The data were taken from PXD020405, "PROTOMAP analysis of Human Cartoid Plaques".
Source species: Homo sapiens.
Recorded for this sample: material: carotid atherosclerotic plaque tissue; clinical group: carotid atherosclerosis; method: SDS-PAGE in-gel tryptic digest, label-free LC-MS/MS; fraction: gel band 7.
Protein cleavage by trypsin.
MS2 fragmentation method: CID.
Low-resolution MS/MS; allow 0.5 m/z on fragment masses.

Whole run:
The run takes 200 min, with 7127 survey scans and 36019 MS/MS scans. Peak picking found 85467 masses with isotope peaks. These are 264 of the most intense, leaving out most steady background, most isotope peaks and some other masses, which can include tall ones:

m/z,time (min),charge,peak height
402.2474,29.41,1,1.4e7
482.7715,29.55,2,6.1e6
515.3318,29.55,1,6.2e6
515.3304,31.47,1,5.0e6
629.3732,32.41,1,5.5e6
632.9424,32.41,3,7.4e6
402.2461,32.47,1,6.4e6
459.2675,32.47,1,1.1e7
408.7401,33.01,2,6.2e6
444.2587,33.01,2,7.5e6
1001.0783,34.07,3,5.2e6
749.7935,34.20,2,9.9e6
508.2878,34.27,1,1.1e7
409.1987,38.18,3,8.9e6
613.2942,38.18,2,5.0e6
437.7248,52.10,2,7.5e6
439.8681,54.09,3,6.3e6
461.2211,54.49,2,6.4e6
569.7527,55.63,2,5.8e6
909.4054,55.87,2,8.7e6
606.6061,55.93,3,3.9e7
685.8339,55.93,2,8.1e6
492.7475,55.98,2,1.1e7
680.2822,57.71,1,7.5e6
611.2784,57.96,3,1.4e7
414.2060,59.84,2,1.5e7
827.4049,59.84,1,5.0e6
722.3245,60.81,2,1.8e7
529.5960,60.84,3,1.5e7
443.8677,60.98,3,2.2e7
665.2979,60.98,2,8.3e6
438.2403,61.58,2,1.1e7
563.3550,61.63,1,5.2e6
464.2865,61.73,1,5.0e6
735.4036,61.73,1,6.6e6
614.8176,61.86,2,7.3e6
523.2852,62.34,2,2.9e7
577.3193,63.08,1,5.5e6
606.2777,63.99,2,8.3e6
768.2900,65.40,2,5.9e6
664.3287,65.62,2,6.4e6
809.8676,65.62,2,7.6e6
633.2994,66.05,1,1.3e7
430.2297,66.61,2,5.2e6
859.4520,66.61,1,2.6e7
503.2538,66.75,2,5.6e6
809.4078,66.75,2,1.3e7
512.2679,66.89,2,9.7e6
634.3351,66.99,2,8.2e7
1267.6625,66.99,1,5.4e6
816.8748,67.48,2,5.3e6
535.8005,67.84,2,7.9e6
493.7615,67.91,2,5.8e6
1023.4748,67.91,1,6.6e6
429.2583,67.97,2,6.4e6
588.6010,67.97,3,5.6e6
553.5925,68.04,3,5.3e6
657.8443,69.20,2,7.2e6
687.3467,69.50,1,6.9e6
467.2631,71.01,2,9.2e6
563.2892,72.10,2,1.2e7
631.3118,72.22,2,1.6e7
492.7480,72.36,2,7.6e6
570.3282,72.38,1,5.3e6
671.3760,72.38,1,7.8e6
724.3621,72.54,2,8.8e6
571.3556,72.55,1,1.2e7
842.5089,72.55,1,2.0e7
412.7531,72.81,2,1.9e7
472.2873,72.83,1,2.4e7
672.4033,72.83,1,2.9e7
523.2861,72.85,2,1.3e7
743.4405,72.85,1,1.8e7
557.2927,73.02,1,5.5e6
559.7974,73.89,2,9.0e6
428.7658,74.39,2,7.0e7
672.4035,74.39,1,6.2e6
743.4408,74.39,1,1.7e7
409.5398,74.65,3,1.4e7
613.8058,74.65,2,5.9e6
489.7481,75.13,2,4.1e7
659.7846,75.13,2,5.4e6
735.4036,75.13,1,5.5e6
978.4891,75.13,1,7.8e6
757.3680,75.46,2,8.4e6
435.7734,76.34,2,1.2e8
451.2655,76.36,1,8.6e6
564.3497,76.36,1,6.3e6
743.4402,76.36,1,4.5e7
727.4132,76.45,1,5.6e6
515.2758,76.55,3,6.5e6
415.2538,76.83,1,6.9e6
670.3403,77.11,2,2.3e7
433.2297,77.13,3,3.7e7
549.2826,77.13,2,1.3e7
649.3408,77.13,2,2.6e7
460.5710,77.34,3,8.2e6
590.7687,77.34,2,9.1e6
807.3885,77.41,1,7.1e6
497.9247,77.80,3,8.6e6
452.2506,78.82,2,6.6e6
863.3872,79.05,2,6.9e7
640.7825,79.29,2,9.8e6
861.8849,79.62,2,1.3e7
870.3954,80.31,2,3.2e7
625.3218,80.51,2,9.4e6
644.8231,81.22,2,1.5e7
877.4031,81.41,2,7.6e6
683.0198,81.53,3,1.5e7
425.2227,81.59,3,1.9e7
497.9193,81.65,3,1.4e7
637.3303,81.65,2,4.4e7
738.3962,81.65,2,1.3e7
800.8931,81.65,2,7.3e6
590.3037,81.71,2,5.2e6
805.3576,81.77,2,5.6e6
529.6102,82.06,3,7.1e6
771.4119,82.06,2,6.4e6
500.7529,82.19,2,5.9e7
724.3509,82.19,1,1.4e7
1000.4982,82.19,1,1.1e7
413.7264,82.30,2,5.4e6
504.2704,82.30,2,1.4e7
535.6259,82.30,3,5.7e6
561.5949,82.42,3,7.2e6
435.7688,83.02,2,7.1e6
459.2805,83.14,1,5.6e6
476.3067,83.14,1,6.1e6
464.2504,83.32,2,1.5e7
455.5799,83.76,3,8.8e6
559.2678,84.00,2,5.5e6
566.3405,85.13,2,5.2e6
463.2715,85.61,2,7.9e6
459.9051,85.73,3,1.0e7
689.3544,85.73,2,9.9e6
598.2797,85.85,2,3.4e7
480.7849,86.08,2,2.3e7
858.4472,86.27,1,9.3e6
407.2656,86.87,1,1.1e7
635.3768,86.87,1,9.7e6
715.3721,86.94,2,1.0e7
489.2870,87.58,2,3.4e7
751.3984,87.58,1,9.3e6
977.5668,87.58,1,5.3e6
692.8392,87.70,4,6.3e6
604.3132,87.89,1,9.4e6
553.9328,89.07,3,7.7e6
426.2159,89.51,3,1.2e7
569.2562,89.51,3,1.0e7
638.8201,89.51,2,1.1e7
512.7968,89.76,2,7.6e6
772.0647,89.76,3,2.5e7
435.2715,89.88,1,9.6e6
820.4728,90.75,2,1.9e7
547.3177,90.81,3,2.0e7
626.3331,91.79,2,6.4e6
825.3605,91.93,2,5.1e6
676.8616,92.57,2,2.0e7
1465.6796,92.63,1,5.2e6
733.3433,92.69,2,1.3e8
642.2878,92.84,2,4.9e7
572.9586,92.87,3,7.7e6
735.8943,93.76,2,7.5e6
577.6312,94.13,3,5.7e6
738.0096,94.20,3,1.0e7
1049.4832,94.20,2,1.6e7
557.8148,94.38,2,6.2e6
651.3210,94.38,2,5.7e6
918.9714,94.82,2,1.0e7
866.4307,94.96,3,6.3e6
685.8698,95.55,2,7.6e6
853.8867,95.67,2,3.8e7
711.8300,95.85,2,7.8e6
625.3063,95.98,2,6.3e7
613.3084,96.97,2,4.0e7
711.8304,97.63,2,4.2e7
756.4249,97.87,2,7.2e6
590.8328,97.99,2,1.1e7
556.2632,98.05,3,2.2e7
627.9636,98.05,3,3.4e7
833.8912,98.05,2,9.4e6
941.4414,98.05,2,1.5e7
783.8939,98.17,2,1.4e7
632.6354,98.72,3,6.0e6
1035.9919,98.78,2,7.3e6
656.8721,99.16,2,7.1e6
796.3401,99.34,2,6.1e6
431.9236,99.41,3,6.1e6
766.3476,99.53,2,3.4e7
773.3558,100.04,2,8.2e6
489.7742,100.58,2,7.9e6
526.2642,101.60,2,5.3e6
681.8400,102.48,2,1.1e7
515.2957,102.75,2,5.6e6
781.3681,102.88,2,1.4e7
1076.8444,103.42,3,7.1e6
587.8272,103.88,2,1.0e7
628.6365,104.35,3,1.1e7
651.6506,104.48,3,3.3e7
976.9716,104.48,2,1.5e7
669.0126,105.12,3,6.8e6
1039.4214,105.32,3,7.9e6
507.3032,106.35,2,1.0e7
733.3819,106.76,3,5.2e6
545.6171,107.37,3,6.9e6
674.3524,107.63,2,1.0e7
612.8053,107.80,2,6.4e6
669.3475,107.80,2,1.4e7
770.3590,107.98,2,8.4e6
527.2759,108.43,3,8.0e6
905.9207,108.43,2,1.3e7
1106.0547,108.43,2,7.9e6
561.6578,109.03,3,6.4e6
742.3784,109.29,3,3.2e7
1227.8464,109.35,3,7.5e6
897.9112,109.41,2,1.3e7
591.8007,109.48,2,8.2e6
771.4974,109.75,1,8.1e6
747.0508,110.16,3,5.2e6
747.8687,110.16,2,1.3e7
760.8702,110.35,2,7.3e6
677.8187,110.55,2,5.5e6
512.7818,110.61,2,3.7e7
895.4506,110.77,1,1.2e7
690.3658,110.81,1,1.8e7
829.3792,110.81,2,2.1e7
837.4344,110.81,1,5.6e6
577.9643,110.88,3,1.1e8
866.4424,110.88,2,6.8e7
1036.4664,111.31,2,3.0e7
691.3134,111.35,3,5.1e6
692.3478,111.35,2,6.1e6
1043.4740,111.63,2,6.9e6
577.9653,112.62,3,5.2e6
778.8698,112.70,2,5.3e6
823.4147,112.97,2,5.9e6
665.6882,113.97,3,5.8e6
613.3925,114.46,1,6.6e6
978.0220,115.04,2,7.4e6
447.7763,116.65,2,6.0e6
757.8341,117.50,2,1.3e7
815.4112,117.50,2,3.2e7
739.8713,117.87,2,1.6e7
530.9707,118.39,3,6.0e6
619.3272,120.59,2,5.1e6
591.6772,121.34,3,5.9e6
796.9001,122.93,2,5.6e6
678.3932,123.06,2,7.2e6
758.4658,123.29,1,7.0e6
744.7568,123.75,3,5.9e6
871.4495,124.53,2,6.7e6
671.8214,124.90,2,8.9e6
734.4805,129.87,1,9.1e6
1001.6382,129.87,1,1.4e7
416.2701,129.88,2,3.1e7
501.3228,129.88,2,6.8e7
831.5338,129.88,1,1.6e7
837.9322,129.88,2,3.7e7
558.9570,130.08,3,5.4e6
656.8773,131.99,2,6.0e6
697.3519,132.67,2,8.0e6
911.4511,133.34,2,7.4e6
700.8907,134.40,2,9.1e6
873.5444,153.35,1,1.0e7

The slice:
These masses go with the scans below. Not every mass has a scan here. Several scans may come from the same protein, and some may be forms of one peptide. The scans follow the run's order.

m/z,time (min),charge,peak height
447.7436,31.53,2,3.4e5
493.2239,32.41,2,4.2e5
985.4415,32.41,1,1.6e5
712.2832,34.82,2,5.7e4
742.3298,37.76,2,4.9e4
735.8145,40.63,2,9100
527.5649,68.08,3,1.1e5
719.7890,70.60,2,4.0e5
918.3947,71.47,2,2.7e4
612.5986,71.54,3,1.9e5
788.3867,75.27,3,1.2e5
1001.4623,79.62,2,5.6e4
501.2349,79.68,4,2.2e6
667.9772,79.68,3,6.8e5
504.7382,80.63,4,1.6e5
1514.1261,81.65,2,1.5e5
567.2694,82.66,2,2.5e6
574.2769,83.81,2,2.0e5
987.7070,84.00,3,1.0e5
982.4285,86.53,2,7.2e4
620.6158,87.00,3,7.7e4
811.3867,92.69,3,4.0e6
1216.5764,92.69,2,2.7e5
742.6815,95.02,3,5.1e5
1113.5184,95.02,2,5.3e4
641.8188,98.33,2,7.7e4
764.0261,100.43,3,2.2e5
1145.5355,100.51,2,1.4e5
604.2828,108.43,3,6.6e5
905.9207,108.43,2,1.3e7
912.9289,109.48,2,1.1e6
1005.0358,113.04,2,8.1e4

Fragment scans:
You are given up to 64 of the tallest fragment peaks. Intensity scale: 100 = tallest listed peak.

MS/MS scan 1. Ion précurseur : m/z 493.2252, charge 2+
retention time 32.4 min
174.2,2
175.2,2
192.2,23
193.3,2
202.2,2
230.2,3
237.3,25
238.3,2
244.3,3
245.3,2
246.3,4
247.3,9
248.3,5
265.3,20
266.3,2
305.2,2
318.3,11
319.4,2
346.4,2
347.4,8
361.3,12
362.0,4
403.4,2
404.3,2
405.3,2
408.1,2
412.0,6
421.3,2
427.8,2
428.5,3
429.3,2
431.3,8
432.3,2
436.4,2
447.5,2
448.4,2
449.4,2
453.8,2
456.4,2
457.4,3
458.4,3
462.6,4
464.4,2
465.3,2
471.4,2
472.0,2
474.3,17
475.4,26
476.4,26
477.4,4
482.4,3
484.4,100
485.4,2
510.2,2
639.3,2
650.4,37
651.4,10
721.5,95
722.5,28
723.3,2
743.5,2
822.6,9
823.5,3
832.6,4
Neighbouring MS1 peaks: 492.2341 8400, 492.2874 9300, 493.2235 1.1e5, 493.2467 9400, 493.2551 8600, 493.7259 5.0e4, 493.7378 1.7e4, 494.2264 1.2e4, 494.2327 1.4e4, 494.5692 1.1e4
Proposed peptide: YTAC[Propionamide]ETAR
ID confidence: good
Source protein: Prothrombin (F2, P00734)
Assignments: y1 at 175.2, a2 at 237.3, y2 at 246.3, b2-H2O at 247.3, b2 at 265.3, b3-H2O at 318.3, y3 at 347.4, y6++ at 361.3, y7++ at 412.0, y4-H2O at 458.4, y4 at 476.4, y4 iso1 at 477.4, a4 at 482.4, prec-H2O++ at 484.4, b5 at 639.3, y5 at 650.4, y5 iso1 at 651.4, y6 at 721.5, y7 at 822.6, y7 iso1 at 823.5

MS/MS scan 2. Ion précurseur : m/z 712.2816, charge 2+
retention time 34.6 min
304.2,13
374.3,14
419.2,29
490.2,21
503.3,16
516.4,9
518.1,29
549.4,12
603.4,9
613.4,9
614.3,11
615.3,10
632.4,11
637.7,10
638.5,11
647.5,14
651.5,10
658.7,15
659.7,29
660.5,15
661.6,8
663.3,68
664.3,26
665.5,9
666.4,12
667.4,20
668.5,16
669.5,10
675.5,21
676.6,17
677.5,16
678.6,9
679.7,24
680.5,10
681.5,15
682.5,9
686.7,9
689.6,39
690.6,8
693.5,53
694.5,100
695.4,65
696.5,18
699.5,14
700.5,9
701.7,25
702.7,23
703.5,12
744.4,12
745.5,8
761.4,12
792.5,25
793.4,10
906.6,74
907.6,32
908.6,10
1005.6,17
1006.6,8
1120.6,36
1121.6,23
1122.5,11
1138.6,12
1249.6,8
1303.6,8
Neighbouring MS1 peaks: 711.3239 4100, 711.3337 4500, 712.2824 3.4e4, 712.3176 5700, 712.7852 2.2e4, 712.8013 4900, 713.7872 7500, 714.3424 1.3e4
Proposed peptide: C[Propionamide]EDVNEC[Carbamidomethyl]EAQR
ID confidence: fair
Source protein: Fibulin-2 (FBLN2, P98095), if the peptide is right
Assignments: b2 at 304.2, y3 at 374.3, b3 at 419.2, a4 at 490.2, y4 at 503.3, b4 at 518.1, b5-H2O at 614.3, b5 at 632.4, y5 at 663.3, y5 iso1 at 664.3, b6-NH3 at 744.4, b6 at 761.4, y6 at 792.5, y6 iso1 at 793.4, y7 at 906.6, y7 iso1 at 907.6, y8 at 1005.6, y8 iso1 at 1006.6, y9 at 1120.6, y10 or b10 at 1249.6

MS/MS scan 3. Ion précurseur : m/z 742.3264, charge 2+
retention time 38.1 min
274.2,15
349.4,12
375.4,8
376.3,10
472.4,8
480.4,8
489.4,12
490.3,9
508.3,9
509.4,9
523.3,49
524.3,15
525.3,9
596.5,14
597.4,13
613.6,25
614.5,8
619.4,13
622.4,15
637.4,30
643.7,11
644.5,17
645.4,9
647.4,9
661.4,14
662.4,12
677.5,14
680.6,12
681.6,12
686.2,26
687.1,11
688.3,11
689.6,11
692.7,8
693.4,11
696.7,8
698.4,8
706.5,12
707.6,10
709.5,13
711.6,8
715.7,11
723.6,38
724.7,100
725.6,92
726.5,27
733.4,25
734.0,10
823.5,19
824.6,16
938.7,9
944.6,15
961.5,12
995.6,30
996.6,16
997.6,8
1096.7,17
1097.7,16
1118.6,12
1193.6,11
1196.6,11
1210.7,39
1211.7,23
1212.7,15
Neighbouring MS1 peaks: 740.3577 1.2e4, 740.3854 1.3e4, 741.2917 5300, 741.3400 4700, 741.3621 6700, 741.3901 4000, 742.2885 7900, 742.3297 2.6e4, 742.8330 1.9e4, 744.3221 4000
Proposed peptide: LC[Carbamidomethyl]NTGDNSVC[Propionamide]TTK
ID confidence: good
Source protein: Plasma kallikrein (KLKB1, P03952)
Assignments: b2 at 274.2, y3 at 349.4, b4-NH3 at 472.4, b4 at 489.4, y4 at 523.3, y4 iso1 at 524.3, y5 at 622.4, b6 at 661.4, y6 at 709.5, prec-H2O++ at 733.4, y7 at 823.5, y8 at 938.7, b9 at 961.5, y9 at 995.6, y9 iso1 at 996.6, y10 at 1096.7, b10-NH3 at 1118.6, y11-NH3 at 1193.6, y11 at 1210.7, y11 iso1 at 1211.7

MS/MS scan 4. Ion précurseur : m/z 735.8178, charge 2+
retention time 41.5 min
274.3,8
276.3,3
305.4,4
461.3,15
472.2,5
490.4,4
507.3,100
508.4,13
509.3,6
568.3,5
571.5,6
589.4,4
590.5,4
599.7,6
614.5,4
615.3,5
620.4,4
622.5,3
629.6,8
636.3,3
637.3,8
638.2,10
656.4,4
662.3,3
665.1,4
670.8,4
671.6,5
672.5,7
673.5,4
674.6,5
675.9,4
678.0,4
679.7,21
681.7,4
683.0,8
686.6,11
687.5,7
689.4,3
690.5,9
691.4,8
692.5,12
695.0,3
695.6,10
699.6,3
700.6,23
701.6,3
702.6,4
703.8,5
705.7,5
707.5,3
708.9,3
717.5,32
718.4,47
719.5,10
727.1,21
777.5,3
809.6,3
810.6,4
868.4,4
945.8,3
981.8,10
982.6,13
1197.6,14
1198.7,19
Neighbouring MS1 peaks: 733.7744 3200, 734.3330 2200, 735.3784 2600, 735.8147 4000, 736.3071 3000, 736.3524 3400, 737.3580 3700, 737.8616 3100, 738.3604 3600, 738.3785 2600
Proposed peptide: LC[Carbamidomethyl]N[Deamidated]TGDNSVC[Carbamidomethyl]TTK
ID confidence: fair
Also possible: LC[Carbamidomethyl]NTGDN[Deamidated]SVC[Carbamidomethyl]TTK, speculative
Too few site-determining ions to place the modification firmly.
Source protein: Plasma kallikrein (KLKB1, P03952)
Assignments (top candidate): b2 at 274.3, b4-H2O at 472.2, b4 at 490.4, y12++ at 679.7, y6 at 695.6, prec-H2O++ at 727.1, y7 at 809.6, y9 at 981.8, y11 at 1197.6

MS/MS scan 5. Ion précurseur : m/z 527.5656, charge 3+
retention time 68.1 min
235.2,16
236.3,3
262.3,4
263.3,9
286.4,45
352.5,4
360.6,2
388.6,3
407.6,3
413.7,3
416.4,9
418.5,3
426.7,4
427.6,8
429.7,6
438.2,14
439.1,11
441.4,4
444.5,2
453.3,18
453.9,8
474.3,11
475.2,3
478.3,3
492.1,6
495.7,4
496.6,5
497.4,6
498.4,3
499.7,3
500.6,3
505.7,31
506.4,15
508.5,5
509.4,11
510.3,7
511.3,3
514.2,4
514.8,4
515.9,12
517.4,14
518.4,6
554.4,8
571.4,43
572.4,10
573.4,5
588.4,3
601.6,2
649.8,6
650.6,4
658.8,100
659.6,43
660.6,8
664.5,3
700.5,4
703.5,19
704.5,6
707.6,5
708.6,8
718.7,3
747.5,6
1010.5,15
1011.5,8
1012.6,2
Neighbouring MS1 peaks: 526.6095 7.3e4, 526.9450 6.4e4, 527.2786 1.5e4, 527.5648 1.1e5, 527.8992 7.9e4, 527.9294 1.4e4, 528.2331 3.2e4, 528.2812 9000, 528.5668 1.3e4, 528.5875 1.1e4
Proposed peptide: K[Methyl]YWNDC[Carbamidomethyl]EPPDSR
ID confidence: tentative
Also possible: KYWND[Methyl]C[Carbamidomethyl]EPPDSR, speculative; KYWNDC[Carbamidomethyl]E[Methyl]PPDSR, speculative
Too few site-determining ions to place the modification firmly.
Source protein: Histidine-rich glycoprotein (HRG, P04196)
Assignments (top candidate): y2 at 262.3, y5++ at 286.4, b6++ at 441.4, y4 at 474.3, b7++ at 505.7, y5 at 571.4, y5 iso1 at 572.4, b4-H2O at 588.4, y6 at 700.5, b5-H2O or b11++ at 703.5, b7 at 1010.5, b7 iso1 at 1011.5

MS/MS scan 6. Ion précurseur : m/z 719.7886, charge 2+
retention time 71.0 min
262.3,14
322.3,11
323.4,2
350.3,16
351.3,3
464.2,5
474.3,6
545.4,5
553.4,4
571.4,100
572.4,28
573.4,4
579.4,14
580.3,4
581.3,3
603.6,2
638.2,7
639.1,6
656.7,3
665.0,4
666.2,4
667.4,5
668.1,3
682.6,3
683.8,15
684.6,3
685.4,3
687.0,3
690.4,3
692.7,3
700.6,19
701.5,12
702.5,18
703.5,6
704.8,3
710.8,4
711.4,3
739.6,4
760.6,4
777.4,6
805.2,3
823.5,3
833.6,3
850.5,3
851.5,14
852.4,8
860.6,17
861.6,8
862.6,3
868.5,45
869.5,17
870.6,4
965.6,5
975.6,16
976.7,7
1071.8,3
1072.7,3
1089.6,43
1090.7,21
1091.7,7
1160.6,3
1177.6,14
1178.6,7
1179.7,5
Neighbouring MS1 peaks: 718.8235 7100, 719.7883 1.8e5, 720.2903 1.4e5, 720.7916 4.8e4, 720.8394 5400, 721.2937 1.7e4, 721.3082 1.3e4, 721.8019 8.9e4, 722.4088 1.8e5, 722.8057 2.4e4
Proposed peptide: YWNDC[Carbamidomethyl]EPPDSR
ID confidence: firm
Source protein: Histidine-rich glycoprotein (HRG, P04196)
Assignments: y2 at 262.3, a2 at 322.3, b2 at 350.3, b2 iso1 at 351.3, y4 at 474.3, y9++ at 545.4, y5-H2O at 553.4, y5 at 571.4, y5 iso1 at 572.4, b4 at 579.4, b4 iso1 at 580.3, y6-H2O at 682.6, y6 at 700.6, b5 at 739.6, b6-H2O at 850.5, b6-NH3 at 851.5, b6-NH3 iso1 at 852.4, y7 at 860.6, y7 iso1 at 861.6, b6 at 868.5, b6 iso1 at 869.5, b7 at 965.6, y8 at 975.6, y8 iso1 at 976.7, y9-NH3 at 1072.7, y9 at 1089.6, y9 iso1 at 1090.7, b9-NH3 at 1160.6, b9 at 1177.6, b9 iso1 at 1178.6

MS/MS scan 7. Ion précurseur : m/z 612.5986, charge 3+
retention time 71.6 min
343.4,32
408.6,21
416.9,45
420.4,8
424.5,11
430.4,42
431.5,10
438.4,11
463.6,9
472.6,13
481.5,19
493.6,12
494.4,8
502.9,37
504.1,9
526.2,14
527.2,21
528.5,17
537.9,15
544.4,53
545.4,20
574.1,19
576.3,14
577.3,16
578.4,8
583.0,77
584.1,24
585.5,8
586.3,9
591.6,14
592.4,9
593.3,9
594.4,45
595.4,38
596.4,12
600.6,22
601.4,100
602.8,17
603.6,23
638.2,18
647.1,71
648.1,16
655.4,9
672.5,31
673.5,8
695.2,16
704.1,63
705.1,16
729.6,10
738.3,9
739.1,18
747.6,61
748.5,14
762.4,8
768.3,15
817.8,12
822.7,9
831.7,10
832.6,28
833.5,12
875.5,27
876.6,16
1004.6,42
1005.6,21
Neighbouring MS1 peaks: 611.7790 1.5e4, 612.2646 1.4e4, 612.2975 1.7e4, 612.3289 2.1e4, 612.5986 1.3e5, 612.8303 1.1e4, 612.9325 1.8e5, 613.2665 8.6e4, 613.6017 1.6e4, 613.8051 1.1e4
Proposed peptide: TTC[Carbamidomethyl]HDFLEC[Carbamidomethyl]QNSPAR
ID confidence: firm
Source protein: Fibulin-2 (FBLN2, P98095)
Assignments: y3 at 343.4, y7++ at 416.9, y4 at 430.4, y4 iso1 at 431.5, b7++ at 438.4, y8++ at 481.5, b8++ at 502.9, y9++ at 537.9, y5 at 544.4, y5 iso1 at 545.4, b9++ at 583.0, b10++ at 647.1, y6-NH3 at 655.4, y6 at 672.5, y6 iso1 at 673.5, b11++ at 704.1, b12++ at 747.6, b6 at 762.4, b14++ at 831.7, y7 at 832.6, y7 iso1 at 833.5, b7 at 875.5, b7 iso1 at 876.6, b8 at 1004.6, b8 iso1 at 1005.6

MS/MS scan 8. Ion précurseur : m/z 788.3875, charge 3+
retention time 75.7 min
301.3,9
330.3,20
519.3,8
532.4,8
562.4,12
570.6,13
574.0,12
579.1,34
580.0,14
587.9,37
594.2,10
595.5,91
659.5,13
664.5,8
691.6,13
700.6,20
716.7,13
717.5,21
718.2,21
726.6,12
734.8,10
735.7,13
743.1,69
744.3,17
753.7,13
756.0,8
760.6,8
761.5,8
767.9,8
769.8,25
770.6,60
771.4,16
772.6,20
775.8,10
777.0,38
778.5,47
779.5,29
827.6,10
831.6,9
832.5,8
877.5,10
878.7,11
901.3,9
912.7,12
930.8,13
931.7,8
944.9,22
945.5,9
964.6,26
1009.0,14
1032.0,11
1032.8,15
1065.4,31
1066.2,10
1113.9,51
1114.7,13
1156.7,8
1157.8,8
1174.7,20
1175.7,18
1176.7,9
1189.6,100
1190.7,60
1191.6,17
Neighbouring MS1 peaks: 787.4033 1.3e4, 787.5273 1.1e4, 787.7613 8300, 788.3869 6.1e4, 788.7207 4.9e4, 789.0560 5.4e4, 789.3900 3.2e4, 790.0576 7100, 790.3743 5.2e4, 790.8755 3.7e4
Proposed peptide: HPLKPDNQPFPQSVSESC[Propionamide]PGK
ID confidence: fair
Source protein: Histidine-rich glycoprotein (HRG, P04196), if the peptide is right
Assignments: y3 at 301.3, b3-H2O at 330.3, y5 at 562.4, b10-H2O++ at 579.1, b10++ at 587.9, y11++ at 595.5, b12-H2O++ or y6 at 691.6, b12++ at 700.6, y13++ at 717.5, y20+++ at 743.1, y7 at 778.5, y7 iso1 at 779.5, y8 at 877.5, b8 at 930.8, b8 iso1 at 931.7, y17++ or b17++ at 944.9, y9 at 964.6, b18++ at 1032.0, y19++ at 1065.4, y20++ at 1113.9, b10 at 1174.7, b10 iso1 at 1175.7, y11 at 1189.6, y11 iso1 at 1190.7

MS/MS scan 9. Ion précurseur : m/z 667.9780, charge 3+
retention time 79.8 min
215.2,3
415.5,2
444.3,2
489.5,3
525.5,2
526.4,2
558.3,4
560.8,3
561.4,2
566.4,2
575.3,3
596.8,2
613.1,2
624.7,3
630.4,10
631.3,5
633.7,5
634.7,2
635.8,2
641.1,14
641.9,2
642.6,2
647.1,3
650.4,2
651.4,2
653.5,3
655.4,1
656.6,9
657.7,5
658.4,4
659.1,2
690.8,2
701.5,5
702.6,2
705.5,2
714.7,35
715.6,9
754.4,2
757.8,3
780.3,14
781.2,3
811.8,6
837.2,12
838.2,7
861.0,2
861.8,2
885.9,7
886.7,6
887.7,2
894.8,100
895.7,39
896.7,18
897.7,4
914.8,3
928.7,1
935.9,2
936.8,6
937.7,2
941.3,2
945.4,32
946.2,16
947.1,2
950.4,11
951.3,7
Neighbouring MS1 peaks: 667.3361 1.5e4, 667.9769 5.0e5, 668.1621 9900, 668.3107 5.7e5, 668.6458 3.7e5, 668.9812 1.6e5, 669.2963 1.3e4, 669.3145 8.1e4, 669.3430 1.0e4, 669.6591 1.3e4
Proposed peptide: ITDNMFC[Carbamidomethyl]AGYKPDEGKR
ID confidence: firm
Source protein: Prothrombin (F2, P00734)
Assignments: b2 at 215.2, y4 at 489.5, y9++ at 525.5, y10++ at 560.8, b5 at 575.3, y16+++ at 630.4, y11++ at 641.1, y6 at 701.5, y6 iso1 at 702.6, y12++ at 714.7, y13++ at 780.3, y14++ at 837.2, y15++ at 894.8, y16++ at 945.4

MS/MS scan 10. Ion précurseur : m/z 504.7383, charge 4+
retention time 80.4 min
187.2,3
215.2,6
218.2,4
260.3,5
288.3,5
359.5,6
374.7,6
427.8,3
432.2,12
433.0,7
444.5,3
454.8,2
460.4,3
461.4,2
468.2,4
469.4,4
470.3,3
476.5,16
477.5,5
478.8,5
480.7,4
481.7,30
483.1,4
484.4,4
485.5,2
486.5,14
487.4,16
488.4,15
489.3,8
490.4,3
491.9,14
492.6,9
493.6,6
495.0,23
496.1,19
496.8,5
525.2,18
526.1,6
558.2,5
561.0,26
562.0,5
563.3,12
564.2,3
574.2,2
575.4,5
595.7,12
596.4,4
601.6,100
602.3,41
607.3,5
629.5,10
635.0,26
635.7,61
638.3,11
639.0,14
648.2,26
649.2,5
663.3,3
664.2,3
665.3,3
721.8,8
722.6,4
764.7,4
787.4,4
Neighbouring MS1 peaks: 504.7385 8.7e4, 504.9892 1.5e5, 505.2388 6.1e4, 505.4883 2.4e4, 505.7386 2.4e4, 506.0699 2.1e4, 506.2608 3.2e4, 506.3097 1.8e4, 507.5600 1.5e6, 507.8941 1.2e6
Compared with scan 9, this peptide measures about 14.01 Da heavier. Recurring here: that scan's b2 and y10++. Moved by the same mass, divided by the ion's charge: scan 9's y11++ to 648.2, y12++ to 721.8, y16+++ to 635.0.
Proposed peptide: ITDNMFC[Propionamide]AGYKPDEGKR
ID confidence: fair
Source protein: Prothrombin (F2, P00734), if the peptide is right
Assignments: a2 at 187.2, b2 at 215.2, y12+++ at 481.7, y9++ or y13+++ at 525.2, y10++ at 561.0, y14+++ at 563.3, y15+++ at 601.6, y16+++ at 635.0, y11-H2O++ at 639.0, y11++ at 648.2, y12++ at 721.8

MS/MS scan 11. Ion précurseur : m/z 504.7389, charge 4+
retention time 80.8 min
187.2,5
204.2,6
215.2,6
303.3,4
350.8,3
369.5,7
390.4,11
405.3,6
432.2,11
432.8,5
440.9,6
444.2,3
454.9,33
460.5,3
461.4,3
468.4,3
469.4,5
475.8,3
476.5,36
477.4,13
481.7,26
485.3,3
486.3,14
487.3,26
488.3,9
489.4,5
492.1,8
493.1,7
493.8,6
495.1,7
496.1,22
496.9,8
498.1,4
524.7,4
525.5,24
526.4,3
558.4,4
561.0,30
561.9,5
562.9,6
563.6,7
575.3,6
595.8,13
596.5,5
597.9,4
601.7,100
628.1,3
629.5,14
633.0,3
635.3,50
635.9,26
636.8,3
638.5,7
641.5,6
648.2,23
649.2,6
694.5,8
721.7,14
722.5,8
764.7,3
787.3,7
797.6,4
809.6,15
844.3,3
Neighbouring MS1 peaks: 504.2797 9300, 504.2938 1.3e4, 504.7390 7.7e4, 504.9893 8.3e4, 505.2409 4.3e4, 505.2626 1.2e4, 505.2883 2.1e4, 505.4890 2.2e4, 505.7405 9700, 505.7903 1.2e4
Relative to scan 9, this peptide measures about 14.01 Da heavier. Shared peaks include that scan's b2, b5, y9++ and y10++. Shifted by that mass, divided by the ion's charge: scan 9's y11++ to 648.2, y12++ to 721.7, y16+++ to 635.3.
Proposed peptide: ITDNMFC[Propionamide]AGYKPDEGKR
ID confidence: fair
Source protein: Prothrombin (F2, P00734), if the peptide is right
Assignments: a2 at 187.2, b2 at 215.2, b4 at 444.2, y12+++ at 481.7, y9++ at 525.5, y10++ at 561.0, b5 at 575.3, y15+++ at 601.7, y16+++ at 635.3, y11++ at 648.2, y12++ at 721.7

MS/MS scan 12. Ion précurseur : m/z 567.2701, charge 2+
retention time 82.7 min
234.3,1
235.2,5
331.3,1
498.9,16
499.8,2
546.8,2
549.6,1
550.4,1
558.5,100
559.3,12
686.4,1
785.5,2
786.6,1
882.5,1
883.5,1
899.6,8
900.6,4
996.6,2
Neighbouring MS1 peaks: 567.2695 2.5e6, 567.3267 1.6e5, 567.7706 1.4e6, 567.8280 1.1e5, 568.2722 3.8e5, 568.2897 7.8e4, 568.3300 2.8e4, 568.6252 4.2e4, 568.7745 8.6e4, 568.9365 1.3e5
Proposed peptide: HPNVFGFC[Carbamidomethyl]R
ID confidence: firm
Source protein: Histidine-rich glycoprotein (HRG, P04196)
Assignments: b2 at 235.2, b3-H2O at 331.3, y8++ at 498.9, prec-H2O++ at 558.5, y7 at 899.6, y7 iso1 at 900.6, y8 at 996.6

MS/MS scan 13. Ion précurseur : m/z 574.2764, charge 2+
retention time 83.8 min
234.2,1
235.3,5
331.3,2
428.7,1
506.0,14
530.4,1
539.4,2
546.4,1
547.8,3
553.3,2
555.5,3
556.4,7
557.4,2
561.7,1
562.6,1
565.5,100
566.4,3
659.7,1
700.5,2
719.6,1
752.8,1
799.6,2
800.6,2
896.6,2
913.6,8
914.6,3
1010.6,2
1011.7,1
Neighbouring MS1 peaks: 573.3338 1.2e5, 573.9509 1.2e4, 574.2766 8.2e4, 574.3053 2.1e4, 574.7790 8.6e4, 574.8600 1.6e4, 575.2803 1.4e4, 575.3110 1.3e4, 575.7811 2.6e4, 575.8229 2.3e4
Against scan 12, this peptide measures about 14.01 Da heavier. Recurring here: scan 12's b2. Shifted by that mass, divided by the ion's charge: that scan's y7 to 913.6, y8++ to 506.0.
Proposed peptide: HPNVFGFC[Propionamide]R
ID confidence: fair
Source protein: Histidine-rich glycoprotein (HRG, P04196), if the peptide is right
Assignments: b2 at 235.3, y8++ at 506.0, prec-H2O++ at 565.5, y7-NH3 at 896.6, y7 at 913.6, y7 iso1 at 914.6

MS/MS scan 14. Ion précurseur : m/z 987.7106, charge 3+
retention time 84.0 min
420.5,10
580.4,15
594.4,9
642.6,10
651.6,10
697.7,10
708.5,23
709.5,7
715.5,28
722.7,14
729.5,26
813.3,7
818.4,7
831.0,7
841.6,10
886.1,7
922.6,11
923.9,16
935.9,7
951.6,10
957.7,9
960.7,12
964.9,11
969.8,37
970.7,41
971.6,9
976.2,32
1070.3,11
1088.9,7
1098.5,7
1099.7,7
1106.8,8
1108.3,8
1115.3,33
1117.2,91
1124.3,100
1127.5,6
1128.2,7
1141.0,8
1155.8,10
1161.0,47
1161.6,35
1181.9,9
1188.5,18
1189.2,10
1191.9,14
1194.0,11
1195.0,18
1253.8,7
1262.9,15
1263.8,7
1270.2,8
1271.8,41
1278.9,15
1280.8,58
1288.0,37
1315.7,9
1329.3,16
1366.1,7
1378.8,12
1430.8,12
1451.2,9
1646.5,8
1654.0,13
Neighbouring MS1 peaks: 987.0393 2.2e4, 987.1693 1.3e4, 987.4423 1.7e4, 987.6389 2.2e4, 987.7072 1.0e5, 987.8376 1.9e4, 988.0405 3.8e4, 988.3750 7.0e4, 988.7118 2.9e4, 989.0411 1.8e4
Proposed peptide: QC[Propionamide]VPTEPC[Carbamidomethyl]EDAEDDC[Carbamidomethyl]GNDFQC[Carbamidomethyl]STGR
ID confidence: fair
Source protein: Complement component C9 (C9, P02748), if the peptide is right
Assignments: y4 at 420.5, y5 at 580.4, y11++ or b11++ at 651.6, y6 at 708.5, y6 iso1 at 709.5, b6 at 729.5, y16++ at 923.9, y8 at 970.7, y8 iso1 at 971.6, b9-NH3 at 1098.5, y19-H2O++ at 1108.3, y19++ at 1117.2, b19++ at 1127.5, y20++ at 1181.9, b20++ at 1191.9, b21-H2O++ at 1262.9, b21++ at 1271.8, y22++ at 1280.8, b12 at 1430.8

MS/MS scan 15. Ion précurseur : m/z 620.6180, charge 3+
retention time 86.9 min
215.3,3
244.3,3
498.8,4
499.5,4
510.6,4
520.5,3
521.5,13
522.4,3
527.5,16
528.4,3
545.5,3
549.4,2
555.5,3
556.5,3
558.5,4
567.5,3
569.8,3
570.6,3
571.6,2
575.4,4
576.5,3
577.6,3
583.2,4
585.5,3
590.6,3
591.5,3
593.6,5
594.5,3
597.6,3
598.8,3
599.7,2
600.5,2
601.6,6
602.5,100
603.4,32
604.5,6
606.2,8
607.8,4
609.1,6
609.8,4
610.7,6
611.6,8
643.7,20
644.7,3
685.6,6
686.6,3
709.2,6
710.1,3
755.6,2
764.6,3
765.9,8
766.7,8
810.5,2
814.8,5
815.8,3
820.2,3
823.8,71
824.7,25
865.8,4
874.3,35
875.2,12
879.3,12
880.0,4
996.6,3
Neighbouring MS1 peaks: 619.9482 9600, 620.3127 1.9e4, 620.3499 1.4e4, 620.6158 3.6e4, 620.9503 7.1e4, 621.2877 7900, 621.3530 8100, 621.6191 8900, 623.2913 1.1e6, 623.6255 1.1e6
Relative to scan 9, the neutral mass is about 142.08 Da lighter. Shared peaks include scan 9's b2 and b5. Shifted by that mass, divided by the ion's charge: that scan's y11++ to 569.8 (y10++ here), y12++ to 643.7 (y11++ here), y14++ to 765.9 (y13++ here), y15++ to 823.8 (y14++ here), y16++ to 874.3 (y15++ here).
Proposed peptide: ITDNMFC[Propionamide]AGYKPDEGK
ID confidence: fair
Source protein: Prothrombin (F2, P00734), if the peptide is right
Assignments: b2 at 215.3, y10++ at 569.8, b5 at 575.4, y11++ at 643.7, y13++ at 765.9, y14++ at 823.8, y15++ at 874.3, b7-NH3 at 879.3

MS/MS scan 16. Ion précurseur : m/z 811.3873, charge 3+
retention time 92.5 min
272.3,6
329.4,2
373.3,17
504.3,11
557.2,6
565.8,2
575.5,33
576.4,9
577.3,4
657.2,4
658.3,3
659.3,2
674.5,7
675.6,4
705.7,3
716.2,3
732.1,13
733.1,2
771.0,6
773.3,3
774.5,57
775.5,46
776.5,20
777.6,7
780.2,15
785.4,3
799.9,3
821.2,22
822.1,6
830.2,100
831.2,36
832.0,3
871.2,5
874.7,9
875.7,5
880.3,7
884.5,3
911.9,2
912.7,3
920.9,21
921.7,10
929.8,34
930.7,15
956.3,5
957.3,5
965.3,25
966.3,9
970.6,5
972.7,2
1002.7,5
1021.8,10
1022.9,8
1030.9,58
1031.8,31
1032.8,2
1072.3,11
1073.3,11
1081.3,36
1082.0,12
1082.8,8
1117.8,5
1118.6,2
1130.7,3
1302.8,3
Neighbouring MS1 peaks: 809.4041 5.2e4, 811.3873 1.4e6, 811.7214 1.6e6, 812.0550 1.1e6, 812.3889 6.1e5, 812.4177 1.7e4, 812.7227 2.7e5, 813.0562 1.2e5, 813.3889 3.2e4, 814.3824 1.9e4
Proposed peptide: RQEC[Carbamidomethyl]SIPVC[Carbamidomethyl]GQDQVTVAMTPR
ID confidence: firm
Source protein: Prothrombin (F2, P00734)
Assignments: y2 at 272.3, y3 at 373.3, y4 at 504.3, y5 at 575.5, y5 iso1 at 576.4, y6 at 674.5, y6 iso1 at 675.6, b12++ at 716.2, y13++ at 732.1, b13-H2O++ at 771.0, b6 at 774.5, y7 at 775.5, y7 iso1 at 776.5, b13++ at 780.2, y15-H2O++ or b14-NH3++ at 821.2, y15++ at 830.2, y8 at 874.7, y8 iso1 at 875.7, b16++ at 929.8, b17++ at 965.3, b8 at 970.6, y9 at 1002.7, b18-H2O++ at 1021.8, b18++ at 1030.9, b19-H2O++ at 1072.3, b19++ at 1081.3, y10 at 1117.8, y10 iso1 at 1118.6, b9 at 1130.7, y12 at 1302.8

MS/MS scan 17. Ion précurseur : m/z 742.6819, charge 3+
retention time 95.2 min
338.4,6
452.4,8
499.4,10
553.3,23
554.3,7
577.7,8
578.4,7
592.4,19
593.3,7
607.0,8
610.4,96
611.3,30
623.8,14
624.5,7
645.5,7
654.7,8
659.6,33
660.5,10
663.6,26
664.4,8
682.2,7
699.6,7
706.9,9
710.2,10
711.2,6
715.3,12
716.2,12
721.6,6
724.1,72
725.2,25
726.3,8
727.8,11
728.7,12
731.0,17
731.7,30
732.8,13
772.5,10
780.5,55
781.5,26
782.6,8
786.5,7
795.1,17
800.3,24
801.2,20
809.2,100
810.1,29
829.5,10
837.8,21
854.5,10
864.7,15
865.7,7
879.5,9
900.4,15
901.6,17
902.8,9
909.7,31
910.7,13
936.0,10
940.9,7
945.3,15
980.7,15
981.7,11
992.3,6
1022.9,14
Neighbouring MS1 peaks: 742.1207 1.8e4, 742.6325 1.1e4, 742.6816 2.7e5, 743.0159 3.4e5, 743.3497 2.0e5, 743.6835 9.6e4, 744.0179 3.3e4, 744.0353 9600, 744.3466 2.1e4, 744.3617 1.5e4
Proposed peptide: DKLAAC[Carbamidomethyl]LEGNC[Propionamide]AEGLGTNYR
ID confidence: good
Source protein: Prothrombin (F2, P00734)
Assignments: y2 at 338.4, y3 at 452.4, b5 at 499.4, y4 at 553.3, y4 iso1 at 554.3, y5-H2O at 592.4, y5 at 610.4, y5 iso1 at 611.3, b11++ at 623.8, b12++ or b6 at 659.6, y12++ at 663.6, b13++ at 724.1, b7 at 772.5, y7 at 780.5, y7 iso1 at 781.5, b15++ at 809.2, b16++ at 837.8, y15++ at 864.7, y16++ at 900.4, b8 at 901.6, y8 at 909.7, y8 iso1 at 910.7, b18++ at 945.3, y9 at 980.7, y9 iso1 at 981.7, y18++ at 992.3

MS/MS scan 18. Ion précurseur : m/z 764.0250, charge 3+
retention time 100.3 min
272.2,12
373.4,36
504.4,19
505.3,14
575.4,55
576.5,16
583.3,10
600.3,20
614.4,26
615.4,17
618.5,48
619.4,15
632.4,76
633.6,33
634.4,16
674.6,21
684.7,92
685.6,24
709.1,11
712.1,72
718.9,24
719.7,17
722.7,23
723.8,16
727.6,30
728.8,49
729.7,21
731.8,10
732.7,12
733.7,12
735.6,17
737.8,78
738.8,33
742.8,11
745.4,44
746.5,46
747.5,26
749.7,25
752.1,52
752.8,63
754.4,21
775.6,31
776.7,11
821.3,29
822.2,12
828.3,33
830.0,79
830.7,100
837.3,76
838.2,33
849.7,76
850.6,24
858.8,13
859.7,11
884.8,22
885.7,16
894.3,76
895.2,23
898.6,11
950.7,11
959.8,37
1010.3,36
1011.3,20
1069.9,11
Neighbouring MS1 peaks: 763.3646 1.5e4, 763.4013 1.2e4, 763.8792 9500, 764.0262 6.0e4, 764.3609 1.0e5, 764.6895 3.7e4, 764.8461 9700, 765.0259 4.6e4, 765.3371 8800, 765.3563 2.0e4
Proposed peptide: QE[Methyl]C[Carbamidomethyl]SIPVC[Carbamidomethyl]GQDQVTVAMTPR
ID confidence: speculative
Source protein: Prothrombin (F2, P00734), if the peptide is right
Assignments: y2 or b2 at 272.2, y3 at 373.4, y4 at 504.4, y5 at 575.4, y5 iso1 at 576.5, b5-H2O or y11-H2O++ at 614.4, b5 at 632.4, b5 iso1 at 633.6, y6 at 674.6, b12++ at 709.1, y13++ at 731.8, y7 at 775.6, y7 iso1 at 776.7, b7 at 828.3, y15++ at 830.0, b15-H2O++ at 849.7, b15++ at 858.8, b16++ at 894.3, b17-H2O++ at 950.7, b17++ at 959.8, y18++ or b18++ at 1010.3

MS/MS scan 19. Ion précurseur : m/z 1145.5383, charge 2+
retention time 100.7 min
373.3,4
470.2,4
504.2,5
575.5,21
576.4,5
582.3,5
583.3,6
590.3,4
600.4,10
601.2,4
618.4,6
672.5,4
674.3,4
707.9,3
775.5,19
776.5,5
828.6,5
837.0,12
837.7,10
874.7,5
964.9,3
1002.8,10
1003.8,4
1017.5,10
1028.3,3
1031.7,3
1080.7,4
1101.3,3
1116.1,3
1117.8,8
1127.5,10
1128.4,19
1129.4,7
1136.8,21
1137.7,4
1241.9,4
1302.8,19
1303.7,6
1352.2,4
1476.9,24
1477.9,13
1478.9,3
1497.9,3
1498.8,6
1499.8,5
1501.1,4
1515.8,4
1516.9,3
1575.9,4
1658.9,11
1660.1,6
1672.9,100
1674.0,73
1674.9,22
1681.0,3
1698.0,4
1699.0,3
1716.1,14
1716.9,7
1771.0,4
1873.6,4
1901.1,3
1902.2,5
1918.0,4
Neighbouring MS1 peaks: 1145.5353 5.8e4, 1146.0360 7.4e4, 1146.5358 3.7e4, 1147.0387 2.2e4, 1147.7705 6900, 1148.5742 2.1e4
Against scan 16, this peptide measures about 142.08 Da lighter. Recurring here: scan 16's y3, y5, y7, y8, y9, y10 and y12.
Proposed peptide: QEC[Carbamidomethyl]SIPVC[Propionamide]GQDQVTVAMTPR
ID confidence: good
Source protein: Prothrombin (F2, P00734)
Assignments: y3 at 373.3, y5 at 575.5, y5 iso1 at 576.4, b5-H2O at 600.4, b5-H2O iso1 at 601.2, b5 at 618.4, y7 at 775.5, y7 iso1 at 776.5, y15++ at 837.0, y8 at 874.7, y9 at 1002.8, y9 iso1 at 1003.8, y10 at 1117.8, prec-H2O++ at 1136.8, y12 at 1302.8, y12 iso1 at 1303.7, y13 at 1476.9, y13 iso1 at 1477.9, b13-H2O at 1497.9, b13-NH3 at 1498.8, b13-NH3 iso1 at 1499.8, b13 at 1515.8, b13 iso1 at 1516.9, y14 at 1575.9, y15 at 1672.9, y15 iso1 at 1674.0, b15-H2O at 1698.0, b15 at 1716.1, b15 iso1 at 1716.9, b17-NH3 at 1901.1, b17 at 1918.0

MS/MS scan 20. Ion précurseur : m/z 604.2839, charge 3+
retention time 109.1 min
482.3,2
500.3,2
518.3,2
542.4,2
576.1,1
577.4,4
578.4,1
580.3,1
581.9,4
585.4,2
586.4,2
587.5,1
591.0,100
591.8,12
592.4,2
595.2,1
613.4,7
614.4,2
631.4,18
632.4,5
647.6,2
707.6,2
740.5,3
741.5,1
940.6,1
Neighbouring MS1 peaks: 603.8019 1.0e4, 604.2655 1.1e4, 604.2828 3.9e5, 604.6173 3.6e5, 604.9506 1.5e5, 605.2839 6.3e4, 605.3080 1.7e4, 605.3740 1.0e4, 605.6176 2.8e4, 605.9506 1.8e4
Proposed peptide: ISETSLPPDMYEC[Carbamidomethyl]LR
ID confidence: firm
Source protein: Lumican (LUM, P51884)
Assignments: b5-H2O at 500.3, b5 at 518.3, y8++ at 542.4, y4 at 577.4, y4 iso1 at 578.4, y9-H2O++ at 581.9, y9++ at 591.0, b6-H2O at 613.4, b6-H2O iso1 at 614.4, b6 at 631.4, b6 iso1 at 632.4, y10++ at 647.6, y5 at 740.5, y5 iso1 at 741.5, b9 at 940.6

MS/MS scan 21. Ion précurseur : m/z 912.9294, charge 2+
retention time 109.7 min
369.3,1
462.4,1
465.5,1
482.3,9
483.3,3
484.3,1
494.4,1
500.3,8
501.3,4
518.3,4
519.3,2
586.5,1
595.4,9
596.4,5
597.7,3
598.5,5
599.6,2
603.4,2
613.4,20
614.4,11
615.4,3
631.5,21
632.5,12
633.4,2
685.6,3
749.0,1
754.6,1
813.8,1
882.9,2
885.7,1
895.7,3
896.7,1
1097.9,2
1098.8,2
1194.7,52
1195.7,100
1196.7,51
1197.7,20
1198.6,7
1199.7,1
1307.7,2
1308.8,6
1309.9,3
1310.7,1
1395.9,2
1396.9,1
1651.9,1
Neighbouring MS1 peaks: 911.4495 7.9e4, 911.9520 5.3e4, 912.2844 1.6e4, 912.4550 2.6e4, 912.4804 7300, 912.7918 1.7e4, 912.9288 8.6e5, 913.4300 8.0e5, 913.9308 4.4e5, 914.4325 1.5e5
Compared with scan 20, the neutral mass is about 14.01 Da heavier. Shared peaks include scan 20's b5 and b6. Shifted by that mass, divided by the ion's charge: scan 20's y9++ to 597.7.
Proposed peptide: ISETSLPPDMYE[Methyl]C[Carbamidomethyl]LR
ID confidence: tentative
Also possible: ISETSLPPDMYEC[Carbamidomethyl]LR[Methyl], speculative
Too few site-determining ions to place the modification firmly.
Source protein: Lumican (LUM, P51884)
Assignments (top candidate): b5-H2O at 500.3, b5 at 518.3, b5 iso1 at 519.3, y9++ at 597.7, a6 at 603.4, b6-H2O at 613.4, b6 at 631.5, y9 at 1194.7

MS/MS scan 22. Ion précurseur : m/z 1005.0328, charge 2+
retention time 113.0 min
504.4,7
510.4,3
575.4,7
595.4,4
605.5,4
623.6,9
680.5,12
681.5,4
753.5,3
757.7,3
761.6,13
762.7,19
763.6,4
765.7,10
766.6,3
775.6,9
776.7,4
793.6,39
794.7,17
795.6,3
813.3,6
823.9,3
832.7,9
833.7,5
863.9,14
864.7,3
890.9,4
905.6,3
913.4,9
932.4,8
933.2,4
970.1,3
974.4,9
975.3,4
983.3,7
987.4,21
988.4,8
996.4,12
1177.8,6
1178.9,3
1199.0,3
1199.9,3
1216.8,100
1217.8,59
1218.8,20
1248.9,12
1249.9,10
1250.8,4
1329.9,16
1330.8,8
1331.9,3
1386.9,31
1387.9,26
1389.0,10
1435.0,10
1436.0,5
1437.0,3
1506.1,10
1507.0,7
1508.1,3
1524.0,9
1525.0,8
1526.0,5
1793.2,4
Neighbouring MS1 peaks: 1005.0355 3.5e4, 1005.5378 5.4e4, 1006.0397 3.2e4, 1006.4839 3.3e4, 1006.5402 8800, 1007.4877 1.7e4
Proposed peptide: LAVTTHGLPC[Propionamide]LAWASAQAK
ID confidence: fair
Source protein: Prothrombin (F2, P00734), if the peptide is right
Assignments: y5 at 504.4, y6 at 575.4, b6-H2O at 605.5, b6 at 623.6, b7 at 680.5, b7 iso1 at 681.5, y7 at 761.6, y14++ at 762.7, a8 at 765.7, b8-H2O at 775.6, b8-H2O iso1 at 776.7, b8 at 793.6, b8 iso1 at 794.7, y15++ at 813.3, y8 at 832.7, y8 iso1 at 833.7, y16++ at 863.9, y17++ at 913.4, b18++ at 932.4, prec-H2O++ at 996.4, b11 at 1177.8, b11 iso1 at 1178.9, y11-NH3 at 1199.9, y11 at 1216.8, y11 iso1 at 1217.8, b12 at 1248.9, b12 iso1 at 1249.9, y12 at 1329.9, y12 iso1 at 1330.8, y13 at 1386.9, y13 iso1 at 1387.9, b13 at 1435.0, b13 iso1 at 1436.0, b14 at 1506.1, y14 at 1524.0, y14 iso1 at 1525.0

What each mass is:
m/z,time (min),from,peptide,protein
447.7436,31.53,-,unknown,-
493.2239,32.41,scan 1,YTAC[Propionamide]ETAR,F2
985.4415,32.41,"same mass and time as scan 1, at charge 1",YTAC[Propionamide]ETAR,F2
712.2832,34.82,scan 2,C[Propionamide]EDVNEC[Carbamidomethyl]EAQR (uncertain),"FBLN2, if the peptide is right"
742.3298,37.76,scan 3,LC[Carbamidomethyl]NTGDNSVC[Propionamide]TTK,KLKB1
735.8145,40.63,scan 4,LC[Carbamidomethyl]N[Deamidated]TGDNSVC[Carbamidomethyl]TTK (site uncertain),KLKB1
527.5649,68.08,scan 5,K[Methyl]YWNDC[Carbamidomethyl]EPPDSR (site uncertain),HRG
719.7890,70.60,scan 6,YWNDC[Carbamidomethyl]EPPDSR,HRG
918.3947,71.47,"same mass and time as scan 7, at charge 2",TTC[Carbamidomethyl]HDFLEC[Carbamidomethyl]QNSPAR,FBLN2
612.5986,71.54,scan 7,TTC[Carbamidomethyl]HDFLEC[Carbamidomethyl]QNSPAR,FBLN2
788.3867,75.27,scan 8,HPLKPDNQPFPQSVSESC[Propionamide]PGK (uncertain),"HRG, if the peptide is right"
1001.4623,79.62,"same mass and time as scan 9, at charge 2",ITDNMFC[Carbamidomethyl]AGYKPDEGKR,F2
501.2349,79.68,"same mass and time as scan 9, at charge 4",ITDNMFC[Carbamidomethyl]AGYKPDEGKR,F2
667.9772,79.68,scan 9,ITDNMFC[Carbamidomethyl]AGYKPDEGKR,F2
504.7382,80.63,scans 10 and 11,ITDNMFC[Propionamide]AGYKPDEGKR (uncertain),"F2, if the peptide is right"
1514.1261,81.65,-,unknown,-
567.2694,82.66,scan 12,HPNVFGFC[Carbamidomethyl]R,HRG
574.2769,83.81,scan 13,HPNVFGFC[Propionamide]R (uncertain),"HRG, if the peptide is right"
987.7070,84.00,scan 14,QC[Propionamide]VPTEPC[Carbamidomethyl]EDAEDDC[Carbamidomethyl]GNDFQC[Carbamidomethyl]STGR (uncertain),"C9, if the peptide is right"
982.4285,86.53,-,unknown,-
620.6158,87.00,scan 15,ITDNMFC[Propionamide]AGYKPDEGK (uncertain),"F2, if the peptide is right"
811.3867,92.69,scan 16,RQEC[Carbamidomethyl]SIPVC[Carbamidomethyl]GQDQVTVAMTPR,F2
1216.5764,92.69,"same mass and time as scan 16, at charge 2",RQEC[Carbamidomethyl]SIPVC[Carbamidomethyl]GQDQVTVAMTPR,F2
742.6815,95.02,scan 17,DKLAAC[Carbamidomethyl]LEGNC[Propionamide]AEGLGTNYR,F2
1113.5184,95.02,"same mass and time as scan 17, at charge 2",DKLAAC[Carbamidomethyl]LEGNC[Propionamide]AEGLGTNYR,F2
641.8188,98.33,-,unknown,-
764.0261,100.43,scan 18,QE[Methyl]C[Carbamidomethyl]SIPVC[Carbamidomethyl]GQDQVTVAMTPR (only a guess),"F2, if the peptide is right"
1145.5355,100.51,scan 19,QEC[Carbamidomethyl]SIPVC[Propionamide]GQDQVTVAMTPR,F2
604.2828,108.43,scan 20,ISETSLPPDMYEC[Carbamidomethyl]LR,LUM
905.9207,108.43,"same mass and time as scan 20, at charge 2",ISETSLPPDMYEC[Carbamidomethyl]LR,LUM
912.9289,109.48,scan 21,ISETSLPPDMYE[Methyl]C[Carbamidomethyl]LR (site uncertain),LUM
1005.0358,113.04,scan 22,LAVTTHGLPC[Propionamide]LAWASAQAK (uncertain),"F2, if the peptide is right"

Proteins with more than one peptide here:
- Scans 1, 9, 16, 17 and 19: 5 peptides of Prothrombin (F2, P00734). These scans cover residues 87-94, 98-117, 178-198 and 544-560 of its 622 residues. Scans 10, 11, 15, 18 and 22 may belong here too.
- Scans 5, 6 and 12: 3 peptides of Histidine-rich glycoprotein (HRG, P04196). These scans cover residues 84-95 and 211-219 of its 525 residues. Scans 8 and 13 may belong here too.